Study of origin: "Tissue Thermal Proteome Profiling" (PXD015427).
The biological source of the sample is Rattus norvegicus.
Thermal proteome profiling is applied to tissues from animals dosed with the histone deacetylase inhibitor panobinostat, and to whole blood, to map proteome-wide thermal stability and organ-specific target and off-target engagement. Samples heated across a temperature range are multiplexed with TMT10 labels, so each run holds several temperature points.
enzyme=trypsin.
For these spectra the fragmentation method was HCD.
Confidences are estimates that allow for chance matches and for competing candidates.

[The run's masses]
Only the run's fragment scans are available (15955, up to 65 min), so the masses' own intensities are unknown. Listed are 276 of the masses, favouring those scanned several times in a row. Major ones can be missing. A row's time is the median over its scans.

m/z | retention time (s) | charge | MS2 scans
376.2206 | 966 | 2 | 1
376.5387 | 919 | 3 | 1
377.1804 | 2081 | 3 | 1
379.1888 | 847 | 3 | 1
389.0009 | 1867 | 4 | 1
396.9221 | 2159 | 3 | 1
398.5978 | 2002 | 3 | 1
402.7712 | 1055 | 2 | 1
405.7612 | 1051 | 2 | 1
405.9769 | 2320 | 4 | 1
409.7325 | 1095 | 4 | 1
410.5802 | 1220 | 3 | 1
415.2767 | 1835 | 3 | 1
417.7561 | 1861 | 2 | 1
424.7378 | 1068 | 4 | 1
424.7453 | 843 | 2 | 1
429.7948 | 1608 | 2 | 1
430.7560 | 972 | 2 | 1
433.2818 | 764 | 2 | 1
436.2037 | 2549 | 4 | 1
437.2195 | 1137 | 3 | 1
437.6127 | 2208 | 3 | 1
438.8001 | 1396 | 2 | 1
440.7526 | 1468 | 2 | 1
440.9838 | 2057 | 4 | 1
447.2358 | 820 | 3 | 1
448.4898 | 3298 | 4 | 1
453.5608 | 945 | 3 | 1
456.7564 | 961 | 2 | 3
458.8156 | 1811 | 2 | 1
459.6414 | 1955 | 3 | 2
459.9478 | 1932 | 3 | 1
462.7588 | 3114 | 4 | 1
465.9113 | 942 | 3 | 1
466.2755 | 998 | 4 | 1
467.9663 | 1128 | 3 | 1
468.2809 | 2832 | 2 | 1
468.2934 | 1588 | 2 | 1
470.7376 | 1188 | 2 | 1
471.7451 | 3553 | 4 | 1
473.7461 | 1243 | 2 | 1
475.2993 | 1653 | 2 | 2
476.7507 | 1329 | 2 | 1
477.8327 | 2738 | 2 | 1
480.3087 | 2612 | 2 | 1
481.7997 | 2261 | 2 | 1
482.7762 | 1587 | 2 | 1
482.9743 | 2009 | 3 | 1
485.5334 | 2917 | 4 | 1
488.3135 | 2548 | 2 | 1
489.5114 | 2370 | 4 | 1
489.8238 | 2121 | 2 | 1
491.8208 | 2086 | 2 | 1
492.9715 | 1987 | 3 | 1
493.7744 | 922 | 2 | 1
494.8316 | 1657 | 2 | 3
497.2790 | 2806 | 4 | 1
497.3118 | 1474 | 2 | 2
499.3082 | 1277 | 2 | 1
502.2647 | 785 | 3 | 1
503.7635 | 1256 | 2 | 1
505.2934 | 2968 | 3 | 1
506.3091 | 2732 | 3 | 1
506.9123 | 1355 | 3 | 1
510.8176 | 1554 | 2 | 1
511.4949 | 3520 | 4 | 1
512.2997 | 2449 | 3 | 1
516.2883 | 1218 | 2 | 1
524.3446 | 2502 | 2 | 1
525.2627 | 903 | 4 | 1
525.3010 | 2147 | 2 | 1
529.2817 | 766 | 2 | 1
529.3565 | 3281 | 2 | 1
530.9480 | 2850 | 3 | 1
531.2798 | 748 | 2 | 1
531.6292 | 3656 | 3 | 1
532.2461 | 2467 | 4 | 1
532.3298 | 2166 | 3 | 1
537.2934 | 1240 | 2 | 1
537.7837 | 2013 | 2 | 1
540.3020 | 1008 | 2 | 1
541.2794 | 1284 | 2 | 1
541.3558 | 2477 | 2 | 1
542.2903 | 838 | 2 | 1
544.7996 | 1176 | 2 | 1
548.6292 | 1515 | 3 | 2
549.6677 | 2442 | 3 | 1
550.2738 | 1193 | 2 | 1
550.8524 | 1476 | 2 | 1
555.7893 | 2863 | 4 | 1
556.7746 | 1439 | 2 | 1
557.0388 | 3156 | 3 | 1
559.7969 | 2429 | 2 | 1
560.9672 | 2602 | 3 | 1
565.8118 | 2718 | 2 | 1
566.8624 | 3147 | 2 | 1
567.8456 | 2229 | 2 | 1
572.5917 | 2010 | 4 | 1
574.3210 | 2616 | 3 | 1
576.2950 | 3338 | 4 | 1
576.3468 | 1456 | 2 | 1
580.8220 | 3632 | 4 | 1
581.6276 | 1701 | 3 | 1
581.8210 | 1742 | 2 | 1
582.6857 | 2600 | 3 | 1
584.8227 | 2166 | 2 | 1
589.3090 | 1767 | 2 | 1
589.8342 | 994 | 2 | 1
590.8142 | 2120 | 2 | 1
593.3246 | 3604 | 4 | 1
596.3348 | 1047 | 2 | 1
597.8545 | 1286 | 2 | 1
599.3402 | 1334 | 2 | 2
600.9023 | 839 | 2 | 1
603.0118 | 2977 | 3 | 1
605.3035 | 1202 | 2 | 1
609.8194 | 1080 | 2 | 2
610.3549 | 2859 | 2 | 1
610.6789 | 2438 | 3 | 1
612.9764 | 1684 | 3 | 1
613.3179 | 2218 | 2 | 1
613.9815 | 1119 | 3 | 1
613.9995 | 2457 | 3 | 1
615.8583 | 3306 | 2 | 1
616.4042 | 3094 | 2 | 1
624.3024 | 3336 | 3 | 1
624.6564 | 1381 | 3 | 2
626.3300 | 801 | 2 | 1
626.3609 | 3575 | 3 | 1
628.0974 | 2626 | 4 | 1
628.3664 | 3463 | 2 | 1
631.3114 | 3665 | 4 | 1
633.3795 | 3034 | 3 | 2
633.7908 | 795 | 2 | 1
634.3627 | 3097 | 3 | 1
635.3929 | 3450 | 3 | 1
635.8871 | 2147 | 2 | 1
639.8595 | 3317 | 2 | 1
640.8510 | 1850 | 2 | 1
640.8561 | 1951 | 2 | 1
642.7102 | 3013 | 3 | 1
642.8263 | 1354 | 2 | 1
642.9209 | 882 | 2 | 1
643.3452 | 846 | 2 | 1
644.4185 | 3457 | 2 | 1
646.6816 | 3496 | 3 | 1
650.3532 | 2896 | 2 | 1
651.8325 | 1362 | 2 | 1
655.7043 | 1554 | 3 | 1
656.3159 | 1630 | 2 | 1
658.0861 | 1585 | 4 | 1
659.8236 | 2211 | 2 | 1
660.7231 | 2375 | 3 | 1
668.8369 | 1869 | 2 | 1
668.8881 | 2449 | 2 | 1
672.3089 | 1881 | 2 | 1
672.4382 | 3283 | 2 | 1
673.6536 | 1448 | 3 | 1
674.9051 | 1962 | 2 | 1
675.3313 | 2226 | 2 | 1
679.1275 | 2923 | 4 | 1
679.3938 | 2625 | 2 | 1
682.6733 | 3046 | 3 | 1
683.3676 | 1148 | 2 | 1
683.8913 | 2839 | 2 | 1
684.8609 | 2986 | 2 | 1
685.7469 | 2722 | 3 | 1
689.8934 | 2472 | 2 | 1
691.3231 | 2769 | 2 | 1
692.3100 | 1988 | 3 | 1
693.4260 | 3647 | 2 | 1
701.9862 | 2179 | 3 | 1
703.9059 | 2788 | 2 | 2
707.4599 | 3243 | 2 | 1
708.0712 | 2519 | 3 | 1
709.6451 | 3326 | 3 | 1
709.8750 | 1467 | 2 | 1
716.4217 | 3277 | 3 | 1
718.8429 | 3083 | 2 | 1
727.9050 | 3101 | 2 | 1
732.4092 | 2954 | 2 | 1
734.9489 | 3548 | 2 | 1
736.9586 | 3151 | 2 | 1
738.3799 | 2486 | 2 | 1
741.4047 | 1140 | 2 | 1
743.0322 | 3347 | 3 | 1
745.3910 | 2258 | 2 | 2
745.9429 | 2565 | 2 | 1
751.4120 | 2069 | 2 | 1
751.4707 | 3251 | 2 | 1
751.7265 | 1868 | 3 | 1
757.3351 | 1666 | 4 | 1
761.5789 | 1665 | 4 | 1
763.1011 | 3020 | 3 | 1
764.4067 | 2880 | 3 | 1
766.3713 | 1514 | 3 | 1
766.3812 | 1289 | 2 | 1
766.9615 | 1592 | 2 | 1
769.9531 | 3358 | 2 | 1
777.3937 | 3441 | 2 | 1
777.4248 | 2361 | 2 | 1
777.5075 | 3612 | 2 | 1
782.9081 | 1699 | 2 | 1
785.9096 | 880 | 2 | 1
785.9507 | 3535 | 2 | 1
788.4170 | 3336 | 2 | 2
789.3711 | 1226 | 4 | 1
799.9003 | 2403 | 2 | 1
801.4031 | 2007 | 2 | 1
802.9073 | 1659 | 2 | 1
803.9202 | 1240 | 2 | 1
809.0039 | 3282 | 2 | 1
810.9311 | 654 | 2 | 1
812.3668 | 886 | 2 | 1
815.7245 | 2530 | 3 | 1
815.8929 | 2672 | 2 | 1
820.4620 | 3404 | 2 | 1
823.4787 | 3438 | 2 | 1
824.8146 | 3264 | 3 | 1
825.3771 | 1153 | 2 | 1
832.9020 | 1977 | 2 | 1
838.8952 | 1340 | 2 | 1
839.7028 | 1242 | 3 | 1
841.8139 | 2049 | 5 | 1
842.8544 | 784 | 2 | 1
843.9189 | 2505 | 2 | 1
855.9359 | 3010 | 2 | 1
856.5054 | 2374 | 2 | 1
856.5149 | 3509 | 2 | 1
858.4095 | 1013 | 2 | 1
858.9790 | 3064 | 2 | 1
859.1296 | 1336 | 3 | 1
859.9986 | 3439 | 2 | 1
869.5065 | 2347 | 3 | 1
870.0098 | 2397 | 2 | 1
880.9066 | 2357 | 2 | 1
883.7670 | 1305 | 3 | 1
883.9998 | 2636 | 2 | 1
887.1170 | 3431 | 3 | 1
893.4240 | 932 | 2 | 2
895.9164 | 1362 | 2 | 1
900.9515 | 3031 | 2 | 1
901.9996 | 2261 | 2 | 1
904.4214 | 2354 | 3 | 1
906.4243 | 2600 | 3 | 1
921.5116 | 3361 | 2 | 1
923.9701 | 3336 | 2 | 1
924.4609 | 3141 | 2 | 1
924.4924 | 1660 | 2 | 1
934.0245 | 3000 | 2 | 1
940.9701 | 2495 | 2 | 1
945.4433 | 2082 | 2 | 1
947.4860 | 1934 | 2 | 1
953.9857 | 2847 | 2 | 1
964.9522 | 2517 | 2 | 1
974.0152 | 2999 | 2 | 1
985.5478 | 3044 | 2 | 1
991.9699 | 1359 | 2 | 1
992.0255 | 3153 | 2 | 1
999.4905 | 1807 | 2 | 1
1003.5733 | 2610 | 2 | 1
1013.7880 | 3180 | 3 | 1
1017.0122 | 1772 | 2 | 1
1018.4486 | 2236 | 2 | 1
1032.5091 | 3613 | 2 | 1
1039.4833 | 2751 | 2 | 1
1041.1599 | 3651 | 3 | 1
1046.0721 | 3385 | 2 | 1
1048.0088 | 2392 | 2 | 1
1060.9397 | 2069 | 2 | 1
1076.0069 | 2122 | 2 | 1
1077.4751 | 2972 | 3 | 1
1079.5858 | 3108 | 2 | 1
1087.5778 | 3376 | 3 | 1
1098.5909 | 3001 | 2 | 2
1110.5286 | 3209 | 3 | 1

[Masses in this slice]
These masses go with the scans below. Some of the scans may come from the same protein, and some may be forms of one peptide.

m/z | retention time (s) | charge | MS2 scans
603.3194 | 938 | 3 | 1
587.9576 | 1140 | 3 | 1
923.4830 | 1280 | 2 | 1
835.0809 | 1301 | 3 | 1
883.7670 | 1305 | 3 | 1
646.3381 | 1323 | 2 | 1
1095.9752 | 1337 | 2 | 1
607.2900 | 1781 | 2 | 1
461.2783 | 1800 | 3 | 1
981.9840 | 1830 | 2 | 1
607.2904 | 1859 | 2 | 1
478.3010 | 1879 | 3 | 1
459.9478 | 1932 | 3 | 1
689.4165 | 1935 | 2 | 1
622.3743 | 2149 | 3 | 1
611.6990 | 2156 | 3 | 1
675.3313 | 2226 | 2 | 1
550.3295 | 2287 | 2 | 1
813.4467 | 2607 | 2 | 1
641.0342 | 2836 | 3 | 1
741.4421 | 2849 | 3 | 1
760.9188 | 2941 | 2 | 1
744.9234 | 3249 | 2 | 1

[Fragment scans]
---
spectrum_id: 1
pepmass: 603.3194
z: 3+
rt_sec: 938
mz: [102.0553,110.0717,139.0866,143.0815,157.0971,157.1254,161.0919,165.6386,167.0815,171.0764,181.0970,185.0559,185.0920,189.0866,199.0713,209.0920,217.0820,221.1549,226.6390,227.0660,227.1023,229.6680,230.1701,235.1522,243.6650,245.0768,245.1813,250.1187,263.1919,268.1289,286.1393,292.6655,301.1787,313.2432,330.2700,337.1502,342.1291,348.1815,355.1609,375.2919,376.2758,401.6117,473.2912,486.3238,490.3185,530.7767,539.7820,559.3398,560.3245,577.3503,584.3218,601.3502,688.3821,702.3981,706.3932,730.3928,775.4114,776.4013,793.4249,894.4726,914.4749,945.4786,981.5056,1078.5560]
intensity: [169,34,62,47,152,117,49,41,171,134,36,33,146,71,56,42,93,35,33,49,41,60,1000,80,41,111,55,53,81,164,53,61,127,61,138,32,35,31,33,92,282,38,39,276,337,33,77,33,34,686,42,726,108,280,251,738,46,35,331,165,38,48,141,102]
Rank 1: (tmt)-KQDEPSTSESNK(tmt)
Estimated confidence: about even
Alternatives: K(tmt)QDEPSTSESNK(tmt), about even
Annotation, assuming the first: 102.0553 = imm. E; 157.0971 = internal-PS-CO; 161.0919 = internal-ST-CO; 167.0815 = internal-PS-H2O; 171.0764 = internal-ST-H2O; 185.0920 = internal-PS; 189.0866 = internal-ST; 199.0713 = internal-SE-H2O; 209.0920 = internal-EP-H2O; 217.0820 = internal-SE; 227.0660 = internal-DE-H2O; 227.1023 = internal-EP; 230.1701 = whole tag; 235.1522 = b(2)-NH3 2+; 243.6650 = b(2) 2+; 245.0768 = internal-DE; 268.1289 = internal-PST-H2O; 286.1393 = internal-PST; 292.6655 = b(3)-NH3 2+; 301.1787 = b(3) 2+; 330.2700 = a(1); 342.1291 = internal-DEP; 376.2758 = y(1); 473.2912 = y(2)-NH3; 486.3238 = b(2); 490.3185 = y(2); 530.7767 = y(8)-H2O 2+; 539.7820 = y(8) 2+; 559.3398 = y(3)-H2O; 560.3245 = y(3)-NH3; 577.3503 = y(3); 584.3218 = b(3)-NH3; 601.3502 = b(3); 688.3821 = y(4)-H2O; 702.3981 = a(4); 706.3932 = y(4); 730.3928 = b(4); 775.4114 = y(5)-H2O; 776.4013 = y(5)-NH3; 793.4249 = y(5); 894.4726 = y(6); 914.4749 = b(6); 981.5056 = y(7); 1078.5560 = y(8)

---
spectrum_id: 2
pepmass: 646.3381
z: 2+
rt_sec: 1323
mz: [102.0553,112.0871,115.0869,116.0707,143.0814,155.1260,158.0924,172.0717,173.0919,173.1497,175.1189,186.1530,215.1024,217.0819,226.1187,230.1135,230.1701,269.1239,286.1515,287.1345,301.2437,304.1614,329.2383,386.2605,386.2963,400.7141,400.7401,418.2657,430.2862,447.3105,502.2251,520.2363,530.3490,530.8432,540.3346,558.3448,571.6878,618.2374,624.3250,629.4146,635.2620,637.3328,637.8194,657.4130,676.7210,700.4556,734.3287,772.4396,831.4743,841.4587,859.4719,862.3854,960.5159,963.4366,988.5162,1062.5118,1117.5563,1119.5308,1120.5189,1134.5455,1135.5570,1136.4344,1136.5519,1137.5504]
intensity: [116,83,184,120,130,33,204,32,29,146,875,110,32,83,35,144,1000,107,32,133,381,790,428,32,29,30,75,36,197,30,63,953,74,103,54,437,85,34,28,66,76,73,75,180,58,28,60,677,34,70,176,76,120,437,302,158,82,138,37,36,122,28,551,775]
Rank 1: (tmt)-VTQVDSEER
Estimated confidence: almost certain
Annotation: 102.0553 = imm. E; 112.0871 = imm. R-NH3; 158.0924 = y(1)-NH3; 175.1189 = y(1); 215.1024 = internal-VD; 217.0819 = internal-SE; 230.1135 = internal-TQ; 230.1701 = whole tag; 286.1515 = y(2)-H2O; 287.1345 = y(2)-NH3; 301.2437 = a(1); 304.1614 = y(2); 329.2383 = b(1); 430.2862 = b(2); 502.2251 = y(4)-H2O; 520.2363 = y(4); 530.3490 = a(3); 540.3346 = b(3)-H2O; 558.3448 = b(3); 618.2374 = y(5)-NH3; 629.4146 = a(4); 635.2620 = y(5); 637.3328 = precursor-H2O 2+; 637.8194 = precursor-NH3 2+; 657.4130 = b(4); 734.3287 = y(6); 772.4396 = b(5); 831.4743 = a(6); 841.4587 = b(6)-H2O; 859.4719 = b(6); 862.3854 = y(7); 960.5159 = a(7); 963.4366 = y(8); 988.5162 = b(7); 1117.5563 = b(8)

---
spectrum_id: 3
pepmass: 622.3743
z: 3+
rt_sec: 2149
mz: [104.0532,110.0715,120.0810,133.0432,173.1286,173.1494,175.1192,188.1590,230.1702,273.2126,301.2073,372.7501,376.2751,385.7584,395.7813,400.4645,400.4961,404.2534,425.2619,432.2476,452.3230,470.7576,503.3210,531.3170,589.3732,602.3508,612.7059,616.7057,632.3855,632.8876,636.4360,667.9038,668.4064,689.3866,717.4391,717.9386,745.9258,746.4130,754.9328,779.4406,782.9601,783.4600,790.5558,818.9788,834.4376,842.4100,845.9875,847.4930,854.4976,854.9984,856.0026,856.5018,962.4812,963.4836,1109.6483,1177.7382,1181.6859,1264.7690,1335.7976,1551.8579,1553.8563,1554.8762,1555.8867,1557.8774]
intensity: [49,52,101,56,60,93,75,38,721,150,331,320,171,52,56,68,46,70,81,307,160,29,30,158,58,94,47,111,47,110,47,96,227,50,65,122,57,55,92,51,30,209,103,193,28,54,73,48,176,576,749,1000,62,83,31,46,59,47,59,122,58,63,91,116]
Rank 1: (tmt)-AMVASGSELGK(tmt)K(tmt)
Estimated confidence: almost certain
Annotation: 104.0532 = imm. M; 230.1702 = whole tag; 273.2126 = a(1); 301.2073 = b(1); 376.2751 = y(1); 395.7813 = y(3) 2+; 404.2534 = a(2); 432.2476 = b(2); 452.3230 = y(4) 2+; 503.3210 = a(3); 531.3170 = b(3); 602.3508 = b(4); 616.7057 = precursor-NH3 3+; 632.3855 = y(8) 2+; 667.9038 = y(9) 2+; 689.3866 = b(5); 717.4391 = y(10) 2+; 746.4130 = b(6); 782.9601 = y(11) 2+; 790.5558 = y(3); 962.4812 = b(8)

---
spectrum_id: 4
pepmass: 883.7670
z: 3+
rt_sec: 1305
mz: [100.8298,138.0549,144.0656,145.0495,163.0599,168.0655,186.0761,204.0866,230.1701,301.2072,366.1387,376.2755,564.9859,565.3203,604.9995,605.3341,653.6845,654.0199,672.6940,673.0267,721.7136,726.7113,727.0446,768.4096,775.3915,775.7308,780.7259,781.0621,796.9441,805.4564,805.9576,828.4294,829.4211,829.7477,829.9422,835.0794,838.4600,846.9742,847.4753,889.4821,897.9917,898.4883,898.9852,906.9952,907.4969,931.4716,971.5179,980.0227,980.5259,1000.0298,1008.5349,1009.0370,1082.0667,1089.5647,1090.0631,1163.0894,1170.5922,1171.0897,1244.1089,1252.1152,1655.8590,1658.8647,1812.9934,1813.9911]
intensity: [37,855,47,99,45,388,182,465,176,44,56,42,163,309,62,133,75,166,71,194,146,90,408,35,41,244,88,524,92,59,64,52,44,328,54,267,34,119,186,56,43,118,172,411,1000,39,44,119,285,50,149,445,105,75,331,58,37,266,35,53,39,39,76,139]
Rank 1: (tmt)-ASSSFRPN(HexNAc2Hex3Fuc1)GTK(tmt) selected as M+1
Estimated confidence: highly likely
Annotation: 138.0549 = HexNAc fragment oxonium; 144.0656 = HexNAc fragment oxonium; 168.0655 = HexNAc-2H2O oxonium; 186.0761 = HexNAc-H2O oxonium; 204.0866 = HexNAc oxonium; 230.1701 = whole tag; 301.2072 = b(1); 366.1387 = HexHexNAc oxonium; 376.2755 = y(1); 604.9995 = Y1 3+; 605.3341 = Y1 3+ isotope; 653.6845 = Y1+Fuc 3+; 654.0199 = Y1+Fuc 3+ isotope; 672.6940 = Y2 3+; 673.0267 = Y2 3+ isotope; 726.7113 = Y3 3+; 727.0446 = Y3 3+ isotope; 780.7259 = Y4 3+; 781.0621 = Y4 3+ isotope; 805.4564 = Y0 2+; 805.9576 = Y0 2+ isotope; 847.4753 = b(6)-H2O; 906.9952 = Y1 2+; 907.4969 = Y1 2+ isotope; 980.0227 = Y1+Fuc 2+; 980.5259 = Y1+Fuc 2+ isotope; 1008.5349 = Y2 2+; 1009.0370 = Y2 2+ isotope; 1089.5647 = Y3 2+; 1090.0631 = Y3 2+ isotope; 1170.5922 = Y4 2+; 1171.0897 = Y4 2+ isotope; 1812.9934 = Y1; 1813.9911 = Y1 isotope

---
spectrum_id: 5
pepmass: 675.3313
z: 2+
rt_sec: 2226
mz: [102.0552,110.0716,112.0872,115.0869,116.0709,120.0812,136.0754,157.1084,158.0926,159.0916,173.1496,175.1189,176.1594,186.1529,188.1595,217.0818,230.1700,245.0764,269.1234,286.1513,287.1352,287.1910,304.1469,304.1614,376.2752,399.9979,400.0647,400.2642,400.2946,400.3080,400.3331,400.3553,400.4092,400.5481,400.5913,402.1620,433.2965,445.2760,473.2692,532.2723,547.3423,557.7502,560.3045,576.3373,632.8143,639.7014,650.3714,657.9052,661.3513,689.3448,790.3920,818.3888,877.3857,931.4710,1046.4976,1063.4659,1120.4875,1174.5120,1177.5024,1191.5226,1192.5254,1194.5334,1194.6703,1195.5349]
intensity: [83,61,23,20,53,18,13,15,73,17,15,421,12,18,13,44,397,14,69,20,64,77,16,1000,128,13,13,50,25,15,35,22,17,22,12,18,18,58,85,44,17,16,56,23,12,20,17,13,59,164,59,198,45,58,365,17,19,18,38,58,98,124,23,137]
Rank 1: (tmt)-GWSEELDER
Estimated confidence: almost certain
Annotation: 102.0552 = imm. E; 112.0872 = imm. R-NH3; 157.1084 = y(1)-H2O; 158.0926 = y(1)-NH3; 159.0916 = imm. W; 175.1189 = y(1); 217.0818 = internal-SE; 230.1700 = whole tag; 245.0764 = internal-DE; 286.1513 = y(2)-H2O; 287.1352 = y(2)-NH3; 287.1910 = b(1); 304.1614 = y(2); 402.1620 = y(3)-NH3; 445.2760 = a(2); 473.2692 = b(2); 532.2723 = y(4); 560.3045 = b(3); 661.3513 = a(4); 689.3448 = b(4); 790.3920 = a(5); 818.3888 = b(5); 877.3857 = y(7); 931.4710 = b(6); 1046.4976 = b(7); 1063.4659 = y(8)

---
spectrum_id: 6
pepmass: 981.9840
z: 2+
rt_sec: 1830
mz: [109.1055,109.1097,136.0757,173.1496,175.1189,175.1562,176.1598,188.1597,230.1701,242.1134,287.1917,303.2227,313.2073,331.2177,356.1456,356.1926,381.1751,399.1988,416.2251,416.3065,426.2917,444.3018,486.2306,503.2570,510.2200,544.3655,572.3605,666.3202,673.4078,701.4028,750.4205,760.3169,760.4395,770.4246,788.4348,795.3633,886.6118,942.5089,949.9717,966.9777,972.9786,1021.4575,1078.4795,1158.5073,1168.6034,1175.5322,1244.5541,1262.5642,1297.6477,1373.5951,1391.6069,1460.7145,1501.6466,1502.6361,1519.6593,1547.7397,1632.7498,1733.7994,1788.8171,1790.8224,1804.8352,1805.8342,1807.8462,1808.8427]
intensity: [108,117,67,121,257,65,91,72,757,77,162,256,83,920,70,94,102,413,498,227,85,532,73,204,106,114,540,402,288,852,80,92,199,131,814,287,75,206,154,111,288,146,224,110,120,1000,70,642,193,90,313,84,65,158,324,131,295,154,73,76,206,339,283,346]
Rank 1: (tmt)-TIQESPGPEEYSPGSR
Estimated confidence: almost certain
Annotation: 136.0757 = imm. Y; 175.1189 = y(1); 230.1701 = whole tag; 242.1134 = internal-SPG; 303.2227 = a(1); 331.2177 = b(1); 356.1456 = internal-PEE; 381.1751 = internal-PGPE; 399.1988 = y(4)-NH3; 416.2251 = y(4); 416.3065 = a(2); 426.2917 = b(2)-H2O; 444.3018 = b(2); 486.2306 = y(5)-NH3; 503.2570 = y(5); 510.2200 = internal-PGPEE; 544.3655 = a(3); 572.3605 = b(3); 666.3202 = y(6); 673.4078 = a(4); 701.4028 = b(4); 760.4395 = a(5); 770.4246 = b(5)-H2O; 788.4348 = b(5); 795.3633 = y(7); 942.5089 = b(7); 972.9786 = precursor-H2O 2+; 1021.4575 = y(9); 1078.4795 = y(10); 1158.5073 = y(11)-NH3; 1168.6034 = b(9); 1175.5322 = y(11); 1244.5541 = y(12)-H2O; 1262.5642 = y(12); 1297.6477 = b(10); 1373.5951 = y(13)-H2O; 1391.6069 = y(13); 1460.7145 = b(11); 1501.6466 = y(14)-H2O; 1502.6361 = y(14)-NH3; 1519.6593 = y(14); 1547.7397 = b(12); 1632.7498 = y(15)

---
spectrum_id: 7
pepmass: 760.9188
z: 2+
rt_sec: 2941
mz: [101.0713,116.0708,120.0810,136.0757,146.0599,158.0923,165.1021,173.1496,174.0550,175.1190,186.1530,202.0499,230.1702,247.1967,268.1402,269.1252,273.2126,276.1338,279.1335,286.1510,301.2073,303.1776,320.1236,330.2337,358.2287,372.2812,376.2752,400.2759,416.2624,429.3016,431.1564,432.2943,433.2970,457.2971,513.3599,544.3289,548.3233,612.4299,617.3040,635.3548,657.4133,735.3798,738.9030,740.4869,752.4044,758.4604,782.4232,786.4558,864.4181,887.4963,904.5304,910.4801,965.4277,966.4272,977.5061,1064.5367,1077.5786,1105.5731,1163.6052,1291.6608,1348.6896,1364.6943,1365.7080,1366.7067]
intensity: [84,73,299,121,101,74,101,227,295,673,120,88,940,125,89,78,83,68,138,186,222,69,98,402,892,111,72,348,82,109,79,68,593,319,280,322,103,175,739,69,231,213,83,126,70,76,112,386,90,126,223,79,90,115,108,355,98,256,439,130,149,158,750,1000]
Rank 1: (tmt)-QVSLETW(diox)LQR
Estimated confidence: highly likely
Annotation: 101.0713 = imm. Q; 158.0923 = y(1)-NH3; 175.1190 = y(1); 230.1702 = whole tag; 286.1510 = y(2)-NH3; 303.1776 = y(2); 320.1236 = internal-TW(diox); 330.2337 = a(1); 358.2287 = b(1); 416.2624 = y(3); 429.3016 = a(2); 457.2971 = b(2); 544.3289 = b(3); 617.3040 = y(4)-NH3; 657.4133 = b(4); 735.3798 = y(5); 752.4044 = precursor-NH3 2+; 758.4604 = a(5); 786.4558 = b(5); 864.4181 = y(6); 887.4963 = b(6); 977.5061 = y(7); 1064.5367 = y(8); 1077.5786 = a(7); 1105.5731 = b(7); 1163.6052 = y(9)

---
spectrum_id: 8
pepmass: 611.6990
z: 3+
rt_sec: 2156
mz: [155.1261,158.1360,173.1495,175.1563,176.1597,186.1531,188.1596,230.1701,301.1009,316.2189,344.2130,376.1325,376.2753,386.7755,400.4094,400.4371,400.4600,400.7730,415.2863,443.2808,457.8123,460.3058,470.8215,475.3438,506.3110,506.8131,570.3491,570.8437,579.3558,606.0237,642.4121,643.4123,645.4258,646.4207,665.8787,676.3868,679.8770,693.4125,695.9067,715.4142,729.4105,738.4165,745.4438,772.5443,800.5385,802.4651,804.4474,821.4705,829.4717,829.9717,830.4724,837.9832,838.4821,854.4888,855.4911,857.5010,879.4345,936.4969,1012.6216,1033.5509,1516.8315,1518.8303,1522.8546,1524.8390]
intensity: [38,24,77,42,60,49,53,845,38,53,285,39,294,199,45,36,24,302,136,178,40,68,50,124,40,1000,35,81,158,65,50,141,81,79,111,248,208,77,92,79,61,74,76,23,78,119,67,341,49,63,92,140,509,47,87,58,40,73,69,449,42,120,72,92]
Rank 1: (tmt)-NVK(tmt)PDQW(diox)VK(tmt)
Estimated confidence: highly likely
Annotation: 230.1701 = whole tag; 316.2189 = a(1); 344.2130 = b(1); 376.2753 = y(1); 400.7730 = b(3) 2+; 415.2863 = a(2); 443.2808 = b(2); 475.3438 = y(2); 506.8131 = b(5) 2+; 570.8437 = b(6) 2+; 606.0237 = precursor-NH3 3+; 676.3868 = y(3)-NH3; 679.8770 = b(7) 2+; 693.4125 = y(3); 695.9067 = y(7) 2+; 729.4105 = b(8) 2+; 745.4438 = y(8) 2+; 772.5443 = a(3); 800.5385 = b(3); 804.4474 = y(4)-NH3; 821.4705 = y(4); 936.4969 = y(5); 1012.6216 = b(5); 1033.5509 = y(6)

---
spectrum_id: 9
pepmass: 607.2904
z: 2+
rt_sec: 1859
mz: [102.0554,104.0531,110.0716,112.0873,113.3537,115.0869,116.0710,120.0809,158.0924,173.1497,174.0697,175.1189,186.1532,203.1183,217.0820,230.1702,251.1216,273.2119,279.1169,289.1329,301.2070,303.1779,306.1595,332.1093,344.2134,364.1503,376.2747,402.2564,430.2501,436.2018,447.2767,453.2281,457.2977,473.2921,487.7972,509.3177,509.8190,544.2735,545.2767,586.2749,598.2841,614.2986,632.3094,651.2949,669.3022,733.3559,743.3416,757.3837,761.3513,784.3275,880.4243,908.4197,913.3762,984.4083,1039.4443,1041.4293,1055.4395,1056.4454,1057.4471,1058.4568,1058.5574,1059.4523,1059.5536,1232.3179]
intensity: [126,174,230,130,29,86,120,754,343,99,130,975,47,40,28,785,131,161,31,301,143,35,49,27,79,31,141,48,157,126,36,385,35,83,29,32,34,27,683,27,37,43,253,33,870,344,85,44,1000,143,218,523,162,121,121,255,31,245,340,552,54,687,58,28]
Rank 1: (tmt)-AEN(deam)SEFMR
Estimated confidence: almost certain
Annotation: 102.0554 = imm. E; 104.0531 = imm. M; 112.0873 = imm. R-NH3; 120.0809 = imm. F; 158.0924 = y(1)-NH3; 175.1189 = y(1); 217.0820 = internal-SE; 230.1702 = whole tag; 251.1216 = internal-FM-CO; 273.2119 = a(1); 279.1169 = internal-FM; 289.1329 = y(2)-NH3; 301.2070 = b(1); 306.1595 = y(2); 332.1093 = internal-EN(deam)S; 364.1503 = internal-SEF; 402.2564 = a(2); 430.2501 = b(2); 436.2018 = y(3)-NH3; 453.2281 = y(3); 545.2767 = b(3); 598.2841 = precursor-H2O 2+; 614.2986 = b(4)-H2O; 632.3094 = b(4); 651.2949 = y(5)-H2O; 669.3022 = y(5); 733.3559 = a(5); 743.3416 = b(5)-H2O; 761.3513 = b(5); 784.3275 = y(6); 880.4243 = a(6); 908.4197 = b(6); 913.3762 = y(7)

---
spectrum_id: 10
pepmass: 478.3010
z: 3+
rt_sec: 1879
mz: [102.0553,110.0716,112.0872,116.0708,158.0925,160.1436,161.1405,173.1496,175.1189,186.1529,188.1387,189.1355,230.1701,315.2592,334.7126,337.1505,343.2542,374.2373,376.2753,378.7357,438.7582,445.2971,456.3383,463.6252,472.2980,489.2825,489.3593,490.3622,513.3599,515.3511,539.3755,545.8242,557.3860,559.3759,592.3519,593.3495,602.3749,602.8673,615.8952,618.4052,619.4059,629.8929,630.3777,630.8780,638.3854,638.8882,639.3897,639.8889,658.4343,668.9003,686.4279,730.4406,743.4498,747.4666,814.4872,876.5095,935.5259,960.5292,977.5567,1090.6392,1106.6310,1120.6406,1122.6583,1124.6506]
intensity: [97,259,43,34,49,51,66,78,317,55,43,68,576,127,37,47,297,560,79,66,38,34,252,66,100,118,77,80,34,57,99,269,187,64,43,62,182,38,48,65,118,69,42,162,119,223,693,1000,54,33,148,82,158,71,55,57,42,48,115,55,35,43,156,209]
Rank 1: (tmt)-LITEGASK(tmt)R
Estimated confidence: almost certain
Annotation: 102.0553 = imm. E; 112.0872 = imm. R-NH3; 158.0925 = y(1)-NH3; 175.1189 = y(1); 230.1701 = whole tag; 315.2592 = a(1); 343.2542 = b(1); 374.2373 = y(5) 2+; 438.7582 = y(6) 2+; 445.2971 = internal-SK(tmt); 456.3383 = b(2); 472.2980 = precursor-H2O 3+; 489.2825 = y(7) 2+; 515.3511 = y(2)-NH3; 539.3755 = b(3)-H2O; 545.8242 = y(8) 2+; 557.3860 = b(3); 619.4059 = y(3); 629.8929 = b(8) 2+; 658.4343 = a(4); 686.4279 = b(4); 730.4406 = y(5)-NH3; 743.4498 = b(5); 747.4666 = y(5); 814.4872 = b(6); 876.5095 = y(6); 960.5292 = y(7)-NH3; 977.5567 = y(7); 1090.6392 = y(8)

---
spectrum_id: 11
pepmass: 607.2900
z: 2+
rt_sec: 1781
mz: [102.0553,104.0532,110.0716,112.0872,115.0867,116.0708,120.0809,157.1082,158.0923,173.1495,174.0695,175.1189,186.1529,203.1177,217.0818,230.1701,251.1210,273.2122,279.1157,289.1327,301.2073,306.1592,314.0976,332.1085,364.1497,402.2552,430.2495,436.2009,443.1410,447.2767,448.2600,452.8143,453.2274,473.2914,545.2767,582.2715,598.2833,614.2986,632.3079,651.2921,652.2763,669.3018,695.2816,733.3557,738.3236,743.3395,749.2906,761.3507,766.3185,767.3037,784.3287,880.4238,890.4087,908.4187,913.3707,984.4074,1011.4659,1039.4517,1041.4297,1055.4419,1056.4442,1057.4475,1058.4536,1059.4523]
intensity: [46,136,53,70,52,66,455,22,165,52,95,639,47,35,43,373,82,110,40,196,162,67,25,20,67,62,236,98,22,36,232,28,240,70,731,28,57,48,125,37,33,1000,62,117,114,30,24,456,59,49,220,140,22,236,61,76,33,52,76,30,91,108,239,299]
The same precursor as scan 9. Recurring here: that scan's b(5), b(6), y(1), y(2), y(3), y(5), y(6) and y(7).
Rank 1: (tmt)-AEN(deam)SEFMR
Estimated confidence: almost certain
Annotation: 102.0553 = imm. E; 104.0532 = imm. M; 112.0872 = imm. R-NH3; 120.0809 = imm. F; 157.1082 = y(1)-H2O; 158.0923 = y(1)-NH3; 175.1189 = y(1); 217.0818 = internal-SE; 230.1701 = whole tag; 251.1210 = internal-FM-CO; 273.2122 = a(1); 279.1157 = internal-FM; 289.1327 = y(2)-NH3; 301.2073 = b(1); 306.1592 = y(2); 314.0976 = internal-EN(deam)S-H2O; 332.1085 = internal-EN(deam)S; 364.1497 = internal-SEF; 402.2552 = a(2); 430.2495 = b(2); 436.2009 = y(3)-NH3; 453.2274 = y(3); 545.2767 = b(3); 582.2715 = y(4); 598.2833 = precursor-H2O 2+; 614.2986 = b(4)-H2O; 632.3079 = b(4); 651.2921 = y(5)-H2O; 652.2763 = y(5)-NH3; 669.3018 = y(5); 733.3557 = a(5); 743.3395 = b(5)-H2O; 761.3507 = b(5); 766.3185 = y(6)-H2O; 767.3037 = y(6)-NH3; 784.3287 = y(6); 880.4238 = a(6); 890.4087 = b(6)-H2O; 908.4187 = b(6); 913.3707 = y(7); 1011.4659 = a(7); 1039.4517 = b(7)

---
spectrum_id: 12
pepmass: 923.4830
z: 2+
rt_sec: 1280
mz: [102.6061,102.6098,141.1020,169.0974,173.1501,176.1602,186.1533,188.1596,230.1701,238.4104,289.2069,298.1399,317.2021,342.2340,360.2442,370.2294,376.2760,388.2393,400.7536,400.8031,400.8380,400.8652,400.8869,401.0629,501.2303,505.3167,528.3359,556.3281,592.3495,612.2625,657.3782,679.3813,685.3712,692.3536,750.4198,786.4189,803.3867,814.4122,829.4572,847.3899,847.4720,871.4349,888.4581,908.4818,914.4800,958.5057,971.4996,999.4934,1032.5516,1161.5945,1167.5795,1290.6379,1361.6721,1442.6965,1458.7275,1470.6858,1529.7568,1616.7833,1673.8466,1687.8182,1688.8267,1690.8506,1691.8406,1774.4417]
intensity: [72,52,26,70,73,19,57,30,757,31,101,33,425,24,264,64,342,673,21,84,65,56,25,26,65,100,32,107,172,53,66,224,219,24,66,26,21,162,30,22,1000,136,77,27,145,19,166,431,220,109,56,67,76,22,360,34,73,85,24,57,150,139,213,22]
Rank 1: (tmt)-SAPAEEGQPASSEK(tmt)
Estimated confidence: almost certain
Annotation: 141.1020 = internal-AP-CO; 169.0974 = internal-AP; 230.1701 = whole tag; 289.2069 = a(1); 298.1399 = internal-PAE; 317.2021 = b(1); 360.2442 = a(2); 370.2294 = b(2)-H2O; 376.2760 = y(1); 388.2393 = b(2); 505.3167 = y(2); 528.3359 = a(4); 556.3281 = b(4); 592.3495 = y(3); 612.2625 = internal-PAEEGQ; 657.3782 = a(5); 679.3813 = y(4); 685.3712 = b(5); 750.4198 = y(5); 786.4189 = a(6); 814.4122 = b(6); 829.4572 = y(6)-H2O; 847.4720 = y(6); 871.4349 = b(7); 914.4800 = precursor-H2O 2+; 958.5057 = y(7)-NH3; 971.4996 = a(8); 999.4934 = b(8); 1032.5516 = y(8); 1161.5945 = y(9); 1167.5795 = b(10); 1290.6379 = y(10); 1361.6721 = y(11); 1442.6965 = a(13); 1458.7275 = y(12); 1470.6858 = b(13); 1529.7568 = y(13)

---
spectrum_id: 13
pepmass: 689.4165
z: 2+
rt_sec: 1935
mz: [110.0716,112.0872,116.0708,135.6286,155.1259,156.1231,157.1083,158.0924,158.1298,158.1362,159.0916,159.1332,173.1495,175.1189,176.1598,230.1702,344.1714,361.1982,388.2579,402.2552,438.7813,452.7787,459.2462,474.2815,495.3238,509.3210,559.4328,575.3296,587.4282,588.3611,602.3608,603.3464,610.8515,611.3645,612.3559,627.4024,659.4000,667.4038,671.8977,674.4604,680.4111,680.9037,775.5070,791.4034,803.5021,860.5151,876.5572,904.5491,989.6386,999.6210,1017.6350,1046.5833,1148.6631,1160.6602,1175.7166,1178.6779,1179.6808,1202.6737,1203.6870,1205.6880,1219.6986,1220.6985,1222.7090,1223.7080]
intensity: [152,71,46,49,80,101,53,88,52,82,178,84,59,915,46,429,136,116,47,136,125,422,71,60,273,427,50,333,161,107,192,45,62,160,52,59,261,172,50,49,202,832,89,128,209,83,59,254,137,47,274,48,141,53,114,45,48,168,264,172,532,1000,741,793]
Rank 1: (tmt)-K(tmt)SETIWR
Estimated confidence: almost certain
Annotation: 112.0872 = imm. R-NH3; 157.1083 = y(1)-H2O; 158.0924 = y(1)-NH3; 159.0916 = imm. W; 175.1189 = y(1); 230.1702 = whole tag; 344.1714 = y(2)-NH3; 361.1982 = y(2); 452.7787 = b(4) 2+; 474.2815 = y(3); 509.3210 = b(5) 2+; 559.4328 = a(1); 575.3296 = y(4); 587.4282 = b(1); 602.3608 = b(6) 2+; 674.4604 = b(2); 680.4111 = precursor-H2O 2+; 680.9037 = precursor-NH3 2+; 775.5070 = a(3); 791.4034 = y(6); 803.5021 = b(3); 876.5572 = a(4); 904.5491 = b(4); 989.6386 = a(5); 999.6210 = b(5)-H2O; 1017.6350 = b(5)

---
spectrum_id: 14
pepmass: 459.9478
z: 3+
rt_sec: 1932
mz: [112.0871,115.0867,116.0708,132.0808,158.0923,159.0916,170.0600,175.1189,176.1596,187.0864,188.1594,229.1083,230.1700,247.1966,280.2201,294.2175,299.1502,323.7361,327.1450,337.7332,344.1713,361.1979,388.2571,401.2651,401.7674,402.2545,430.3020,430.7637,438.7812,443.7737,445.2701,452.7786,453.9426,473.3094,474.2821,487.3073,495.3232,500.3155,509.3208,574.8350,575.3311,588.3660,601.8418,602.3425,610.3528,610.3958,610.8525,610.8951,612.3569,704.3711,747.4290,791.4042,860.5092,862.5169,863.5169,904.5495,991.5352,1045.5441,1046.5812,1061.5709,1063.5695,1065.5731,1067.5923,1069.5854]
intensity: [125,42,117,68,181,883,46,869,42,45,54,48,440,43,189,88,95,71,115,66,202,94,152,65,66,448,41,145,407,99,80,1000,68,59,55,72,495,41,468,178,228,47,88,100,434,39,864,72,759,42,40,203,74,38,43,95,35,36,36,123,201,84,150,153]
Same neutral mass as scan 13, at another charge and at about the same time. The peaks in common include that scan's b(4), b(4) 2+, b(5) 2+, y(1), y(2), y(3), y(4) and y(6).
Rank 1: (tmt)-K(tmt)SETIWR
Estimated confidence: almost certain
Annotation: 112.0871 = imm. R-NH3; 158.0923 = y(1)-NH3; 159.0916 = imm. W; 175.1189 = y(1); 230.1700 = whole tag; 294.2175 = b(1) 2+; 337.7332 = b(2) 2+; 344.1713 = y(2)-NH3; 361.1979 = y(2); 402.2545 = b(3) 2+; 443.7737 = b(4)-H2O 2+; 452.7786 = b(4) 2+; 453.9426 = precursor-H2O 3+; 474.2821 = y(3); 500.3155 = b(5)-H2O 2+; 509.3208 = b(5) 2+; 575.3311 = y(4); 704.3711 = y(5); 791.4042 = y(6); 904.5495 = b(4)

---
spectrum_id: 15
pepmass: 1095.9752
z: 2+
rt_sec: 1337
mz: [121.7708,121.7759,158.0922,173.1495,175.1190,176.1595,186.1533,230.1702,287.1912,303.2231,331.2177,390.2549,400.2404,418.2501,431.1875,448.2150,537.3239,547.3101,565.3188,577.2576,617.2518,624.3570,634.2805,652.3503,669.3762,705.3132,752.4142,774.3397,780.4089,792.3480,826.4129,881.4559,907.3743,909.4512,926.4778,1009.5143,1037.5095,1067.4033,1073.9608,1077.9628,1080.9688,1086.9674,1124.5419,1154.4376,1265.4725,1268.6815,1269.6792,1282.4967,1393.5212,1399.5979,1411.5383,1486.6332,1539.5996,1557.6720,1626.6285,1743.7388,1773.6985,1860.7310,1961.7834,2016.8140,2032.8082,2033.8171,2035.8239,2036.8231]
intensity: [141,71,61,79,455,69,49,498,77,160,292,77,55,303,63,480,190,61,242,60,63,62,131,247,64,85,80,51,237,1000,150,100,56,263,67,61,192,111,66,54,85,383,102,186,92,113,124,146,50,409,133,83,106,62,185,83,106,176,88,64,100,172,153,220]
Rank 1: (tmt)-TSFSQEQSC(cam)DSAGEGSER
Estimated confidence: almost certain
Annotation: 158.0922 = y(1)-NH3; 175.1190 = y(1); 230.1702 = whole tag; 303.2231 = a(1); 331.2177 = b(1); 390.2549 = a(2); 400.2404 = b(2)-H2O; 418.2501 = b(2); 431.1875 = y(4)-NH3; 448.2150 = y(4); 537.3239 = a(3); 547.3101 = b(3)-H2O; 565.3188 = b(3); 577.2576 = y(5); 617.2518 = y(6)-NH3; 624.3570 = a(4); 634.2805 = y(6); 652.3503 = b(4); 705.3132 = y(7); 752.4142 = a(5); 774.3397 = y(8)-H2O; 780.4089 = b(5); 792.3480 = y(8); 881.4559 = a(6); 907.3743 = y(9); 909.4512 = b(6); 1009.5143 = a(7); 1037.5095 = b(7); 1067.4033 = y(10); 1086.9674 = precursor-H2O 2+; 1124.5419 = b(8); 1154.4376 = y(11); 1265.4725 = y(12)-NH3; 1282.4967 = y(12); 1393.5212 = y(13)-H2O; 1399.5979 = b(10); 1411.5383 = y(13); 1486.6332 = b(11); 1539.5996 = y(14); 1557.6720 = b(12); 1626.6285 = y(15); 1743.7388 = b(14); 1773.6985 = y(16); 1860.7310 = y(17); 2016.8140 = b(17)

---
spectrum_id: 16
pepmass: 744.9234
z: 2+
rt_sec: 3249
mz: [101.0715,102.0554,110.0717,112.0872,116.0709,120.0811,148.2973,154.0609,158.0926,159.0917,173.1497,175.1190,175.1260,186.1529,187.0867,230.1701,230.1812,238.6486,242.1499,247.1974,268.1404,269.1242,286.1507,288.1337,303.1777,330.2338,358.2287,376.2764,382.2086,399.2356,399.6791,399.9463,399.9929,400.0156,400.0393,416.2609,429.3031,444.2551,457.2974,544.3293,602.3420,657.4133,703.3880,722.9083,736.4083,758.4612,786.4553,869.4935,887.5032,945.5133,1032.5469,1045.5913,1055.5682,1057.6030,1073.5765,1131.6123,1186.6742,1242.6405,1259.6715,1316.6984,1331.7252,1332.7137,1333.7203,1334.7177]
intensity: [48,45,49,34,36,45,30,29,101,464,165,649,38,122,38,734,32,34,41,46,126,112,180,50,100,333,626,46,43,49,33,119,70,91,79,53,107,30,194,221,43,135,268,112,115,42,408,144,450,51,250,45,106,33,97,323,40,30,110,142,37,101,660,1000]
Relative to scan 7, this peptide measures about 31.99 Da lighter. Recurring here: scan 7's b(2), b(3), b(4), b(5), b(6), y(1), y(2) and y(3). Shifted by that mass: scan 7's b(7) to 1073.5765, y(5) to 703.3880, y(7) to 945.5133, y(8) to 1032.5469, y(9) to 1131.6123.
Rank 1: (tmt)-QVSLETWLQR
Estimated confidence: almost certain
Annotation: 101.0715 = imm. Q; 102.0554 = imm. E; 112.0872 = imm. R-NH3; 158.0926 = y(1)-NH3; 159.0917 = imm. W; 175.1190 = y(1); 230.1701 = whole tag; 242.1499 = internal-LQ; 286.1507 = y(2)-NH3; 288.1337 = internal-TW; 303.1777 = y(2); 330.2338 = a(1); 358.2287 = b(1); 399.2356 = y(3)-NH3; 416.2609 = y(3); 429.3031 = a(2); 457.2974 = b(2); 544.3293 = b(3); 602.3420 = y(4); 657.4133 = b(4); 703.3880 = y(5); 736.4083 = precursor-NH3 2+; 758.4612 = a(5); 786.4553 = b(5); 869.4935 = b(6)-H2O; 887.5032 = b(6); 945.5133 = y(7); 1032.5469 = y(8); 1045.5913 = a(7); 1055.5682 = b(7)-H2O; 1073.5765 = b(7); 1131.6123 = y(9); 1186.6742 = b(8)

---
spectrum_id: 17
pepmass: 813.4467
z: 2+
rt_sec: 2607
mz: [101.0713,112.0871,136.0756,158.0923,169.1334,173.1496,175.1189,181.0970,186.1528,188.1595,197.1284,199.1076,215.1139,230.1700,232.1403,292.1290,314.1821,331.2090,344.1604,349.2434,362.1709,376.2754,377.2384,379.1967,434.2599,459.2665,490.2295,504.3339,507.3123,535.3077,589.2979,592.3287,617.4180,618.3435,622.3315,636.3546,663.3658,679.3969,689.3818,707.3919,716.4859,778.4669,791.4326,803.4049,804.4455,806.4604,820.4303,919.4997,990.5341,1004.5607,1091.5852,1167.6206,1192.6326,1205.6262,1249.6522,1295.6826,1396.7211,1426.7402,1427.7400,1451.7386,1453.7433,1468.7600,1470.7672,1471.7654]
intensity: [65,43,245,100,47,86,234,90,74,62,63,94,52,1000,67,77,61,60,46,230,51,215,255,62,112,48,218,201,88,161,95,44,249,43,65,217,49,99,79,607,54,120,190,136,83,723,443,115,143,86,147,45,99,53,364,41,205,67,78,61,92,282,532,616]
Rank 1: (tmt)-FGTTAVPTYQVGR
Estimated confidence: almost certain
Annotation: 101.0713 = imm. Q; 112.0871 = imm. R-NH3; 136.0756 = imm. Y; 158.0923 = y(1)-NH3; 169.1334 = internal-VP-CO; 175.1189 = y(1); 181.0970 = internal-PT-H2O; 197.1284 = internal-VP; 199.1076 = internal-PT; 215.1139 = y(2)-NH3; 230.1700 = whole tag; 232.1403 = y(2); 292.1290 = internal-YQ; 314.1821 = y(3)-NH3; 331.2090 = y(3); 344.1604 = internal-PTY-H2O; 349.2434 = a(1); 362.1709 = internal-PTY; 377.2384 = b(1); 434.2599 = b(2); 459.2665 = y(4); 490.2295 = internal-PTYQ; 507.3123 = a(3); 535.3077 = b(3); 589.2979 = internal-PTYQV; 618.3435 = b(4)-H2O; 622.3315 = y(5); 636.3546 = b(4); 679.3969 = a(5); 689.3818 = b(5)-H2O; 707.3919 = b(5); 778.4669 = a(6); 803.4049 = y(7)-NH3; 804.4455 = precursor-H2O 2+; 806.4604 = b(6); 820.4303 = y(7); 919.4997 = y(8); 990.5341 = y(9); 1004.5607 = b(8); 1091.5852 = y(10); 1167.6206 = b(9); 1192.6326 = y(11); 1249.6522 = y(12); 1295.6826 = b(10)

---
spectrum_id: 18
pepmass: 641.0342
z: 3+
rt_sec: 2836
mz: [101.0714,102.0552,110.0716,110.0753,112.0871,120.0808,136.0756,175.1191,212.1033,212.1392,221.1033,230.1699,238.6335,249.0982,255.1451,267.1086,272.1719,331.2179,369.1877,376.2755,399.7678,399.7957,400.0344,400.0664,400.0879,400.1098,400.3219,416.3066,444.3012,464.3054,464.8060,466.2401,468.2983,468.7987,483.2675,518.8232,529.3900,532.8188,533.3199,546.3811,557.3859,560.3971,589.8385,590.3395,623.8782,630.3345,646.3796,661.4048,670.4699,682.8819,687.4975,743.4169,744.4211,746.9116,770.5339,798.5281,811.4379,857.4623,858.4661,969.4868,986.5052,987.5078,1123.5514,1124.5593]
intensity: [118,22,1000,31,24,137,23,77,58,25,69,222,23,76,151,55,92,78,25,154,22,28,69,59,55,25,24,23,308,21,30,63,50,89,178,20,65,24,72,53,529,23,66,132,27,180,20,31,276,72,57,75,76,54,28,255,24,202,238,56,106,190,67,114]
Rank 1: (tmt)-TIIIQHENIFPNPR
Estimated confidence: almost certain
Annotation: 101.0714 = imm. Q; 102.0552 = imm. E; 110.0716 = imm. H; 112.0871 = imm. R-NH3; 120.0808 = imm. F; 175.1191 = y(1); 212.1033 = internal-PN; 230.1699 = whole tag; 249.0982 = internal-HE-H2O; 255.1451 = y(2)-NH3; 267.1086 = internal-HE; 272.1719 = y(2); 331.2179 = b(1); 369.1877 = y(3)-NH3; 416.3066 = a(2); 444.3012 = b(2); 466.2401 = y(4)-NH3; 468.2983 = b(6) 2+; 483.2675 = y(4); 529.3900 = a(3); 532.8188 = b(7) 2+; 557.3859 = b(3); 589.8385 = b(8) 2+; 630.3345 = y(5); 646.3796 = b(9) 2+; 670.4699 = b(4); 743.4169 = y(6); 770.5339 = a(5); 798.5281 = b(5); 857.4623 = y(7); 969.4868 = y(8)-NH3; 986.5052 = y(8)

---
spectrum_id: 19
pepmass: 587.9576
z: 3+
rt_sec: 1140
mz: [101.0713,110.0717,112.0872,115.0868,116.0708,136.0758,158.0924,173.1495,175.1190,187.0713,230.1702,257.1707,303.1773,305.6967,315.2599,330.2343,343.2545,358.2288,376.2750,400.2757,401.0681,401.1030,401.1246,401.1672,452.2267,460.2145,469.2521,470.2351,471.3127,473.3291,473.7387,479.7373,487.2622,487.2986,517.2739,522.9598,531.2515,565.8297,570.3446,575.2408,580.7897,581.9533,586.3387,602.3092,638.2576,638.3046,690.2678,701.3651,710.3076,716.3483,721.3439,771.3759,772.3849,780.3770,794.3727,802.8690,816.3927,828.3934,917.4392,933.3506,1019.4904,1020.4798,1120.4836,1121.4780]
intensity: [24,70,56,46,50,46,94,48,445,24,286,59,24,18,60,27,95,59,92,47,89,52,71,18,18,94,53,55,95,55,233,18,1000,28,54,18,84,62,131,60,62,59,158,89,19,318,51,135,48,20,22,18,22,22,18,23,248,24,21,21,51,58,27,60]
Rank 1: (tmt)-IGADDDTSRDPSQR
Estimated confidence: almost certain
Annotation: 101.0713 = imm. Q; 112.0872 = imm. R-NH3; 158.0924 = y(1)-NH3; 175.1190 = y(1); 187.0713 = internal-AD; 230.1702 = whole tag; 303.1773 = y(2); 315.2599 = a(1); 343.2545 = b(1); 400.2757 = b(2); 460.2145 = internal-DTSR; 469.2521 = y(4)-H2O; 470.2351 = y(4)-NH3; 471.3127 = b(3); 473.7387 = y(8) 2+; 487.2622 = y(4); 531.2515 = y(9) 2+; 580.7897 = b(9) 2+; 581.9533 = precursor-H2O 3+; 586.3387 = b(4); 638.3046 = b(10) 2+; 701.3651 = b(5); 710.3076 = y(13) 2+; 721.3439 = b(12)-H2O 2+; 794.3727 = b(13) 2+; 816.3927 = b(6); 828.3934 = y(7)-NH3; 917.4392 = b(7)

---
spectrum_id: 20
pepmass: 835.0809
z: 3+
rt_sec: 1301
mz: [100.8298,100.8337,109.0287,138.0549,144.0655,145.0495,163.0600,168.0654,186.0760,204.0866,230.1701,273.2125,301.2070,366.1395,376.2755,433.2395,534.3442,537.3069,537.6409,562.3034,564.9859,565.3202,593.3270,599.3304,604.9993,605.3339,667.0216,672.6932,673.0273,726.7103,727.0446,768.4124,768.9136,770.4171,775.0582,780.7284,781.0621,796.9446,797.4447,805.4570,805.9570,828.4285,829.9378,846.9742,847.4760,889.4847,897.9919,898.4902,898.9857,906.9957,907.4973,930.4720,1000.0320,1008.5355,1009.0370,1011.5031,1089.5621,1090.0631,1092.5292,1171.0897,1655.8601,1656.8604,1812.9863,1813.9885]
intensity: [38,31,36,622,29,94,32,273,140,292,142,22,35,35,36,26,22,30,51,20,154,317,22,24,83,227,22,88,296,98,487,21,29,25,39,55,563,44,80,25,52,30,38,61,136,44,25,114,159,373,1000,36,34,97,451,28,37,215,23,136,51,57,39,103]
Rank 1: (tmt)-ASSSFRPN(HexNAc2Hex3)GTK(tmt) selected as M+1
Estimated confidence: highly likely
Annotation: 138.0549 = HexNAc fragment oxonium; 144.0655 = HexNAc fragment oxonium; 168.0654 = HexNAc-2H2O oxonium; 186.0760 = HexNAc-H2O oxonium; 204.0866 = HexNAc oxonium; 230.1701 = whole tag; 273.2125 = a(1); 301.2070 = b(1); 366.1395 = HexHexNAc oxonium; 376.2755 = y(1); 433.2395 = b(6) 2+; 534.3442 = y(3); 537.3069 = Y0 3+; 537.6409 = Y0 3+ isotope; 562.3034 = b(4); 604.9993 = Y1 3+; 605.3339 = Y1 3+ isotope; 672.6932 = Y2 3+; 673.0273 = Y2 3+ isotope; 726.7103 = Y3 3+; 727.0446 = Y3 3+ isotope; 780.7284 = Y4 3+; 781.0621 = Y4 3+ isotope; 805.4570 = Y0 2+; 805.9570 = Y0 2+ isotope; 906.9957 = Y1 2+; 907.4973 = Y1 2+ isotope; 1008.5355 = Y2 2+; 1009.0370 = Y2 2+ isotope; 1089.5621 = Y3 2+; 1090.0631 = Y3 2+ isotope; 1812.9863 = Y1; 1813.9885 = Y1 isotope

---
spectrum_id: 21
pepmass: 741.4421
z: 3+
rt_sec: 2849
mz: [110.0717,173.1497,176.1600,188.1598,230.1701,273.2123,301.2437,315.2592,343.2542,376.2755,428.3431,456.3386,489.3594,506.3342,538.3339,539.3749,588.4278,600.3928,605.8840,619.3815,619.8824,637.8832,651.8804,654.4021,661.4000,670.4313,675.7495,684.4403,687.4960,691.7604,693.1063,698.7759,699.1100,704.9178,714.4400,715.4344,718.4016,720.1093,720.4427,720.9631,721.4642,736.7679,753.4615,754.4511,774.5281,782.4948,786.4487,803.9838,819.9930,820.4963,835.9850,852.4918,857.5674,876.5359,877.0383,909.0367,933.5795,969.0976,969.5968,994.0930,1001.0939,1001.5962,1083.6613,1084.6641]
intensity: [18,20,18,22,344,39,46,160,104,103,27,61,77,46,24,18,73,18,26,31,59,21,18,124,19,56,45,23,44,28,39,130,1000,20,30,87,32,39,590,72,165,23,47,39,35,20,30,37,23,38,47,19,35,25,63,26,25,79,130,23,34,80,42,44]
Rank 1: (tmt)-ILM(ox)DK(tmt)PEM(ox)SVVLK(tmt)
Estimated confidence: almost certain
Annotation: 230.1701 = whole tag; 315.2592 = a(1); 343.2542 = b(1); 376.2755 = y(1); 428.3431 = a(2); 456.3386 = b(2); 489.3594 = y(2); 538.3339 = b(5) 2+; 539.3749 = b(3)-CH4SO; 588.4278 = y(3); 654.4021 = b(4)-CH4SO; 687.4960 = y(4); 718.4016 = b(4); 720.1093 = precursor-CH4SO 3+; 774.5281 = y(5); 857.5674 = y(6)-CH4SO; 1083.6613 = y(8)-CH4SO; 1084.6641 = y(8)-CH4SO isotope

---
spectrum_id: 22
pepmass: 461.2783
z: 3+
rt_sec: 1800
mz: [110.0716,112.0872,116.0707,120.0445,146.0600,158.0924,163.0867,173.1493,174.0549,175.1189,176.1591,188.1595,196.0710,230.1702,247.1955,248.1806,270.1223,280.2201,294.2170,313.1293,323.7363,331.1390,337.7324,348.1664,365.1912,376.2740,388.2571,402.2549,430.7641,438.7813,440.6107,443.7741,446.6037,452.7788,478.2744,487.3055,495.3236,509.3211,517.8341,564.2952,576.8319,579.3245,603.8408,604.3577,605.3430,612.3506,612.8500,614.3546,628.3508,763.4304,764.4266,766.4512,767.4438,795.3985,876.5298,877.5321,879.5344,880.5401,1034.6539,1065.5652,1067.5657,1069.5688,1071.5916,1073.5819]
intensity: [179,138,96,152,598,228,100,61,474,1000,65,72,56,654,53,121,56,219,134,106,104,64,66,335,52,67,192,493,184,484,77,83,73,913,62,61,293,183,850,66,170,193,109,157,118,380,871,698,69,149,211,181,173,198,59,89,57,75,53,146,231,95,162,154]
Compared with scan 14, this peptide measures about 3.99 Da heavier. Recurring here: that scan's b(1) 2+, b(2) 2+, b(3) 2+, b(4) 2+, b(5) 2+ and y(1). Moved by the same mass: that scan's y(2) to 365.1912, y(3) to 478.2744, y(4) to 579.3245, y(6) to 795.3985.
Rank 1: (tmt)-K(tmt)SETIW(kyn)R
Estimated confidence: highly likely
Annotation: 112.0872 = imm. R-NH3; 158.0924 = y(1)-NH3; 175.1189 = y(1); 230.1702 = whole tag; 294.2170 = b(1) 2+; 337.7324 = b(2) 2+; 348.1664 = y(2)-NH3; 365.1912 = y(2); 402.2549 = b(3) 2+; 443.7741 = b(4)-H2O 2+; 452.7788 = b(4) 2+; 478.2744 = y(3); 509.3211 = b(5) 2+; 579.3245 = y(4); 604.3577 = b(6) 2+; 795.3985 = y(6)

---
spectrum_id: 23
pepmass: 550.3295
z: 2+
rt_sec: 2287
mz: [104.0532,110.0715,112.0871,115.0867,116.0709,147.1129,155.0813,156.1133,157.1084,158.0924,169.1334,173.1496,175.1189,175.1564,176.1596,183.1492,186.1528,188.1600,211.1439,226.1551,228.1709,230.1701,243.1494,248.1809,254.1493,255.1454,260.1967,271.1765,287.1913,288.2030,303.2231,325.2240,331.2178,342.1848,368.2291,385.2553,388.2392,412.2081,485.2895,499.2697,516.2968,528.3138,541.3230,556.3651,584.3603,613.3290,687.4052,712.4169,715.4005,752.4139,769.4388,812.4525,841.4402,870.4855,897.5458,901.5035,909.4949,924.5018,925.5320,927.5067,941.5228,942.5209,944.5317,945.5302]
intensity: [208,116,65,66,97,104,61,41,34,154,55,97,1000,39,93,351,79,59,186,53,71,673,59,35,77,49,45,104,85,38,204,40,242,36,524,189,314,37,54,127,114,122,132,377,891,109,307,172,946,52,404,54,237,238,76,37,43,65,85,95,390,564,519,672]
Rank 1: (tmt)-TGPVMPIR
Estimated confidence: almost certain
Annotation: 104.0532 = imm. M; 112.0871 = imm. R-NH3; 155.0813 = internal-GP; 157.1084 = y(1)-H2O; 158.0924 = y(1)-NH3; 175.1189 = y(1); 183.1492 = internal-PI-CO; 211.1439 = internal-PI; 230.1701 = whole tag; 254.1493 = internal-GPV; 271.1765 = y(2)-NH3; 288.2030 = y(2); 303.2231 = a(1); 331.2178 = b(1); 342.1848 = internal-MPI; 368.2291 = y(3)-NH3; 385.2553 = y(3); 388.2392 = b(2); 485.2895 = b(3); 499.2697 = y(4)-NH3; 516.2968 = y(4); 541.3230 = precursor-H2O 2+; 556.3651 = a(4); 584.3603 = b(4); 687.4052 = a(5); 712.4169 = y(6); 715.4005 = b(5); 752.4139 = y(7)-NH3; 769.4388 = y(7); 812.4525 = b(6); 897.5458 = a(7); 925.5320 = b(7)

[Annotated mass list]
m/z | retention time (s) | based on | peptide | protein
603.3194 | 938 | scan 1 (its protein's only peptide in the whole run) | (tmt)-KQDEPSTSESNK(tmt) (site uncertain) | Uncharacterized protein (A0A8I6AUG6) (rests on one peptide)
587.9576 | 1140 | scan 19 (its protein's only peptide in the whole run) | (tmt)-IGADDDTSRDPSQR | Mmrn2 (rests on one peptide)
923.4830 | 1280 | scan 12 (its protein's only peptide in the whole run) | (tmt)-SAPAEEGQPASSEK(tmt) | Spats2 (rests on one peptide)
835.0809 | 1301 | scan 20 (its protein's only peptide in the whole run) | (tmt)-ASSSFRPN(HexNAc2Hex3)GTK(tmt) selected as M+1 | Napsa (rests on one peptide)
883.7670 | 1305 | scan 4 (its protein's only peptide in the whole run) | (tmt)-ASSSFRPN(HexNAc2Hex3Fuc1)GTK(tmt) selected as M+1 | Napsa (rests on one peptide)
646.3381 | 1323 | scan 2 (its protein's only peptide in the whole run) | (tmt)-VTQVDSEER | Nemp1 (rests on one peptide)
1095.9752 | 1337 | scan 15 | (tmt)-TSFSQEQSC(cam)DSAGEGSER | Arhgap12
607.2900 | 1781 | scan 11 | (tmt)-AEN(deam)SEFMR | Hmox1
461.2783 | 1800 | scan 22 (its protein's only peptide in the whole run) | (tmt)-K(tmt)SETIW(kyn)R | RT1-Da (rests on one peptide)
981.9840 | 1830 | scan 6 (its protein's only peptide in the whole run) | (tmt)-TIQESPGPEEYSPGSR | Hemgn (rests on one peptide)
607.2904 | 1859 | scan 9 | (tmt)-AEN(deam)SEFMR | Hmox1
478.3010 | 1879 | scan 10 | (tmt)-LITEGASK(tmt)R | Idh3a
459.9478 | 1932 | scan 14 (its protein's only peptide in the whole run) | (tmt)-K(tmt)SETIWR | RT1-Da (rests on one peptide)
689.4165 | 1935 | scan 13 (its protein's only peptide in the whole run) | (tmt)-K(tmt)SETIWR | RT1-Da (rests on one peptide)
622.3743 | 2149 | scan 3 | (tmt)-AMVASGSELGK(tmt)K(tmt) | Ak2
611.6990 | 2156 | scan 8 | (tmt)-NVK(tmt)PDQW(diox)VK(tmt) | Npepps
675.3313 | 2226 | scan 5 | (tmt)-GWSEELDER | Arhgap12
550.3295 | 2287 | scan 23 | (tmt)-TGPVMPIR | Rpl13
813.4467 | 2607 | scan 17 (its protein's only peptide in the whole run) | (tmt)-FGTTAVPTYQVGR | Pus7 (rests on one peptide)
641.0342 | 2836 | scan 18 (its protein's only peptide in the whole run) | (tmt)-TIIIQHENIFPNPR | Srgap2 (rests on one peptide)
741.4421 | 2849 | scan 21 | (tmt)-ILM(ox)DK(tmt)PEM(ox)SVVLK(tmt) | Npepps
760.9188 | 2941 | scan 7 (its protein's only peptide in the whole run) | (tmt)-QVSLETW(diox)LQR | Stat5b (or a close relative) (rests on one peptide)
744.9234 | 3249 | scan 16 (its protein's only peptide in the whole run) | (tmt)-QVSLETWLQR | Stat5b (or a close relative) (rests on one peptide)

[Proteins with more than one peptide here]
- Scans 5 and 15: 2 peptides of Rho GTPase-activating protein 12 (Arhgap12, A0A8I6AN18). These scans cover residues 189-206 and 339-347 of its 843 residues.
- Scans 8 and 21: 2 peptides of Aminopeptidase (Npepps, F1M9V7). These scans cover residues 560-581 of its 920 residues.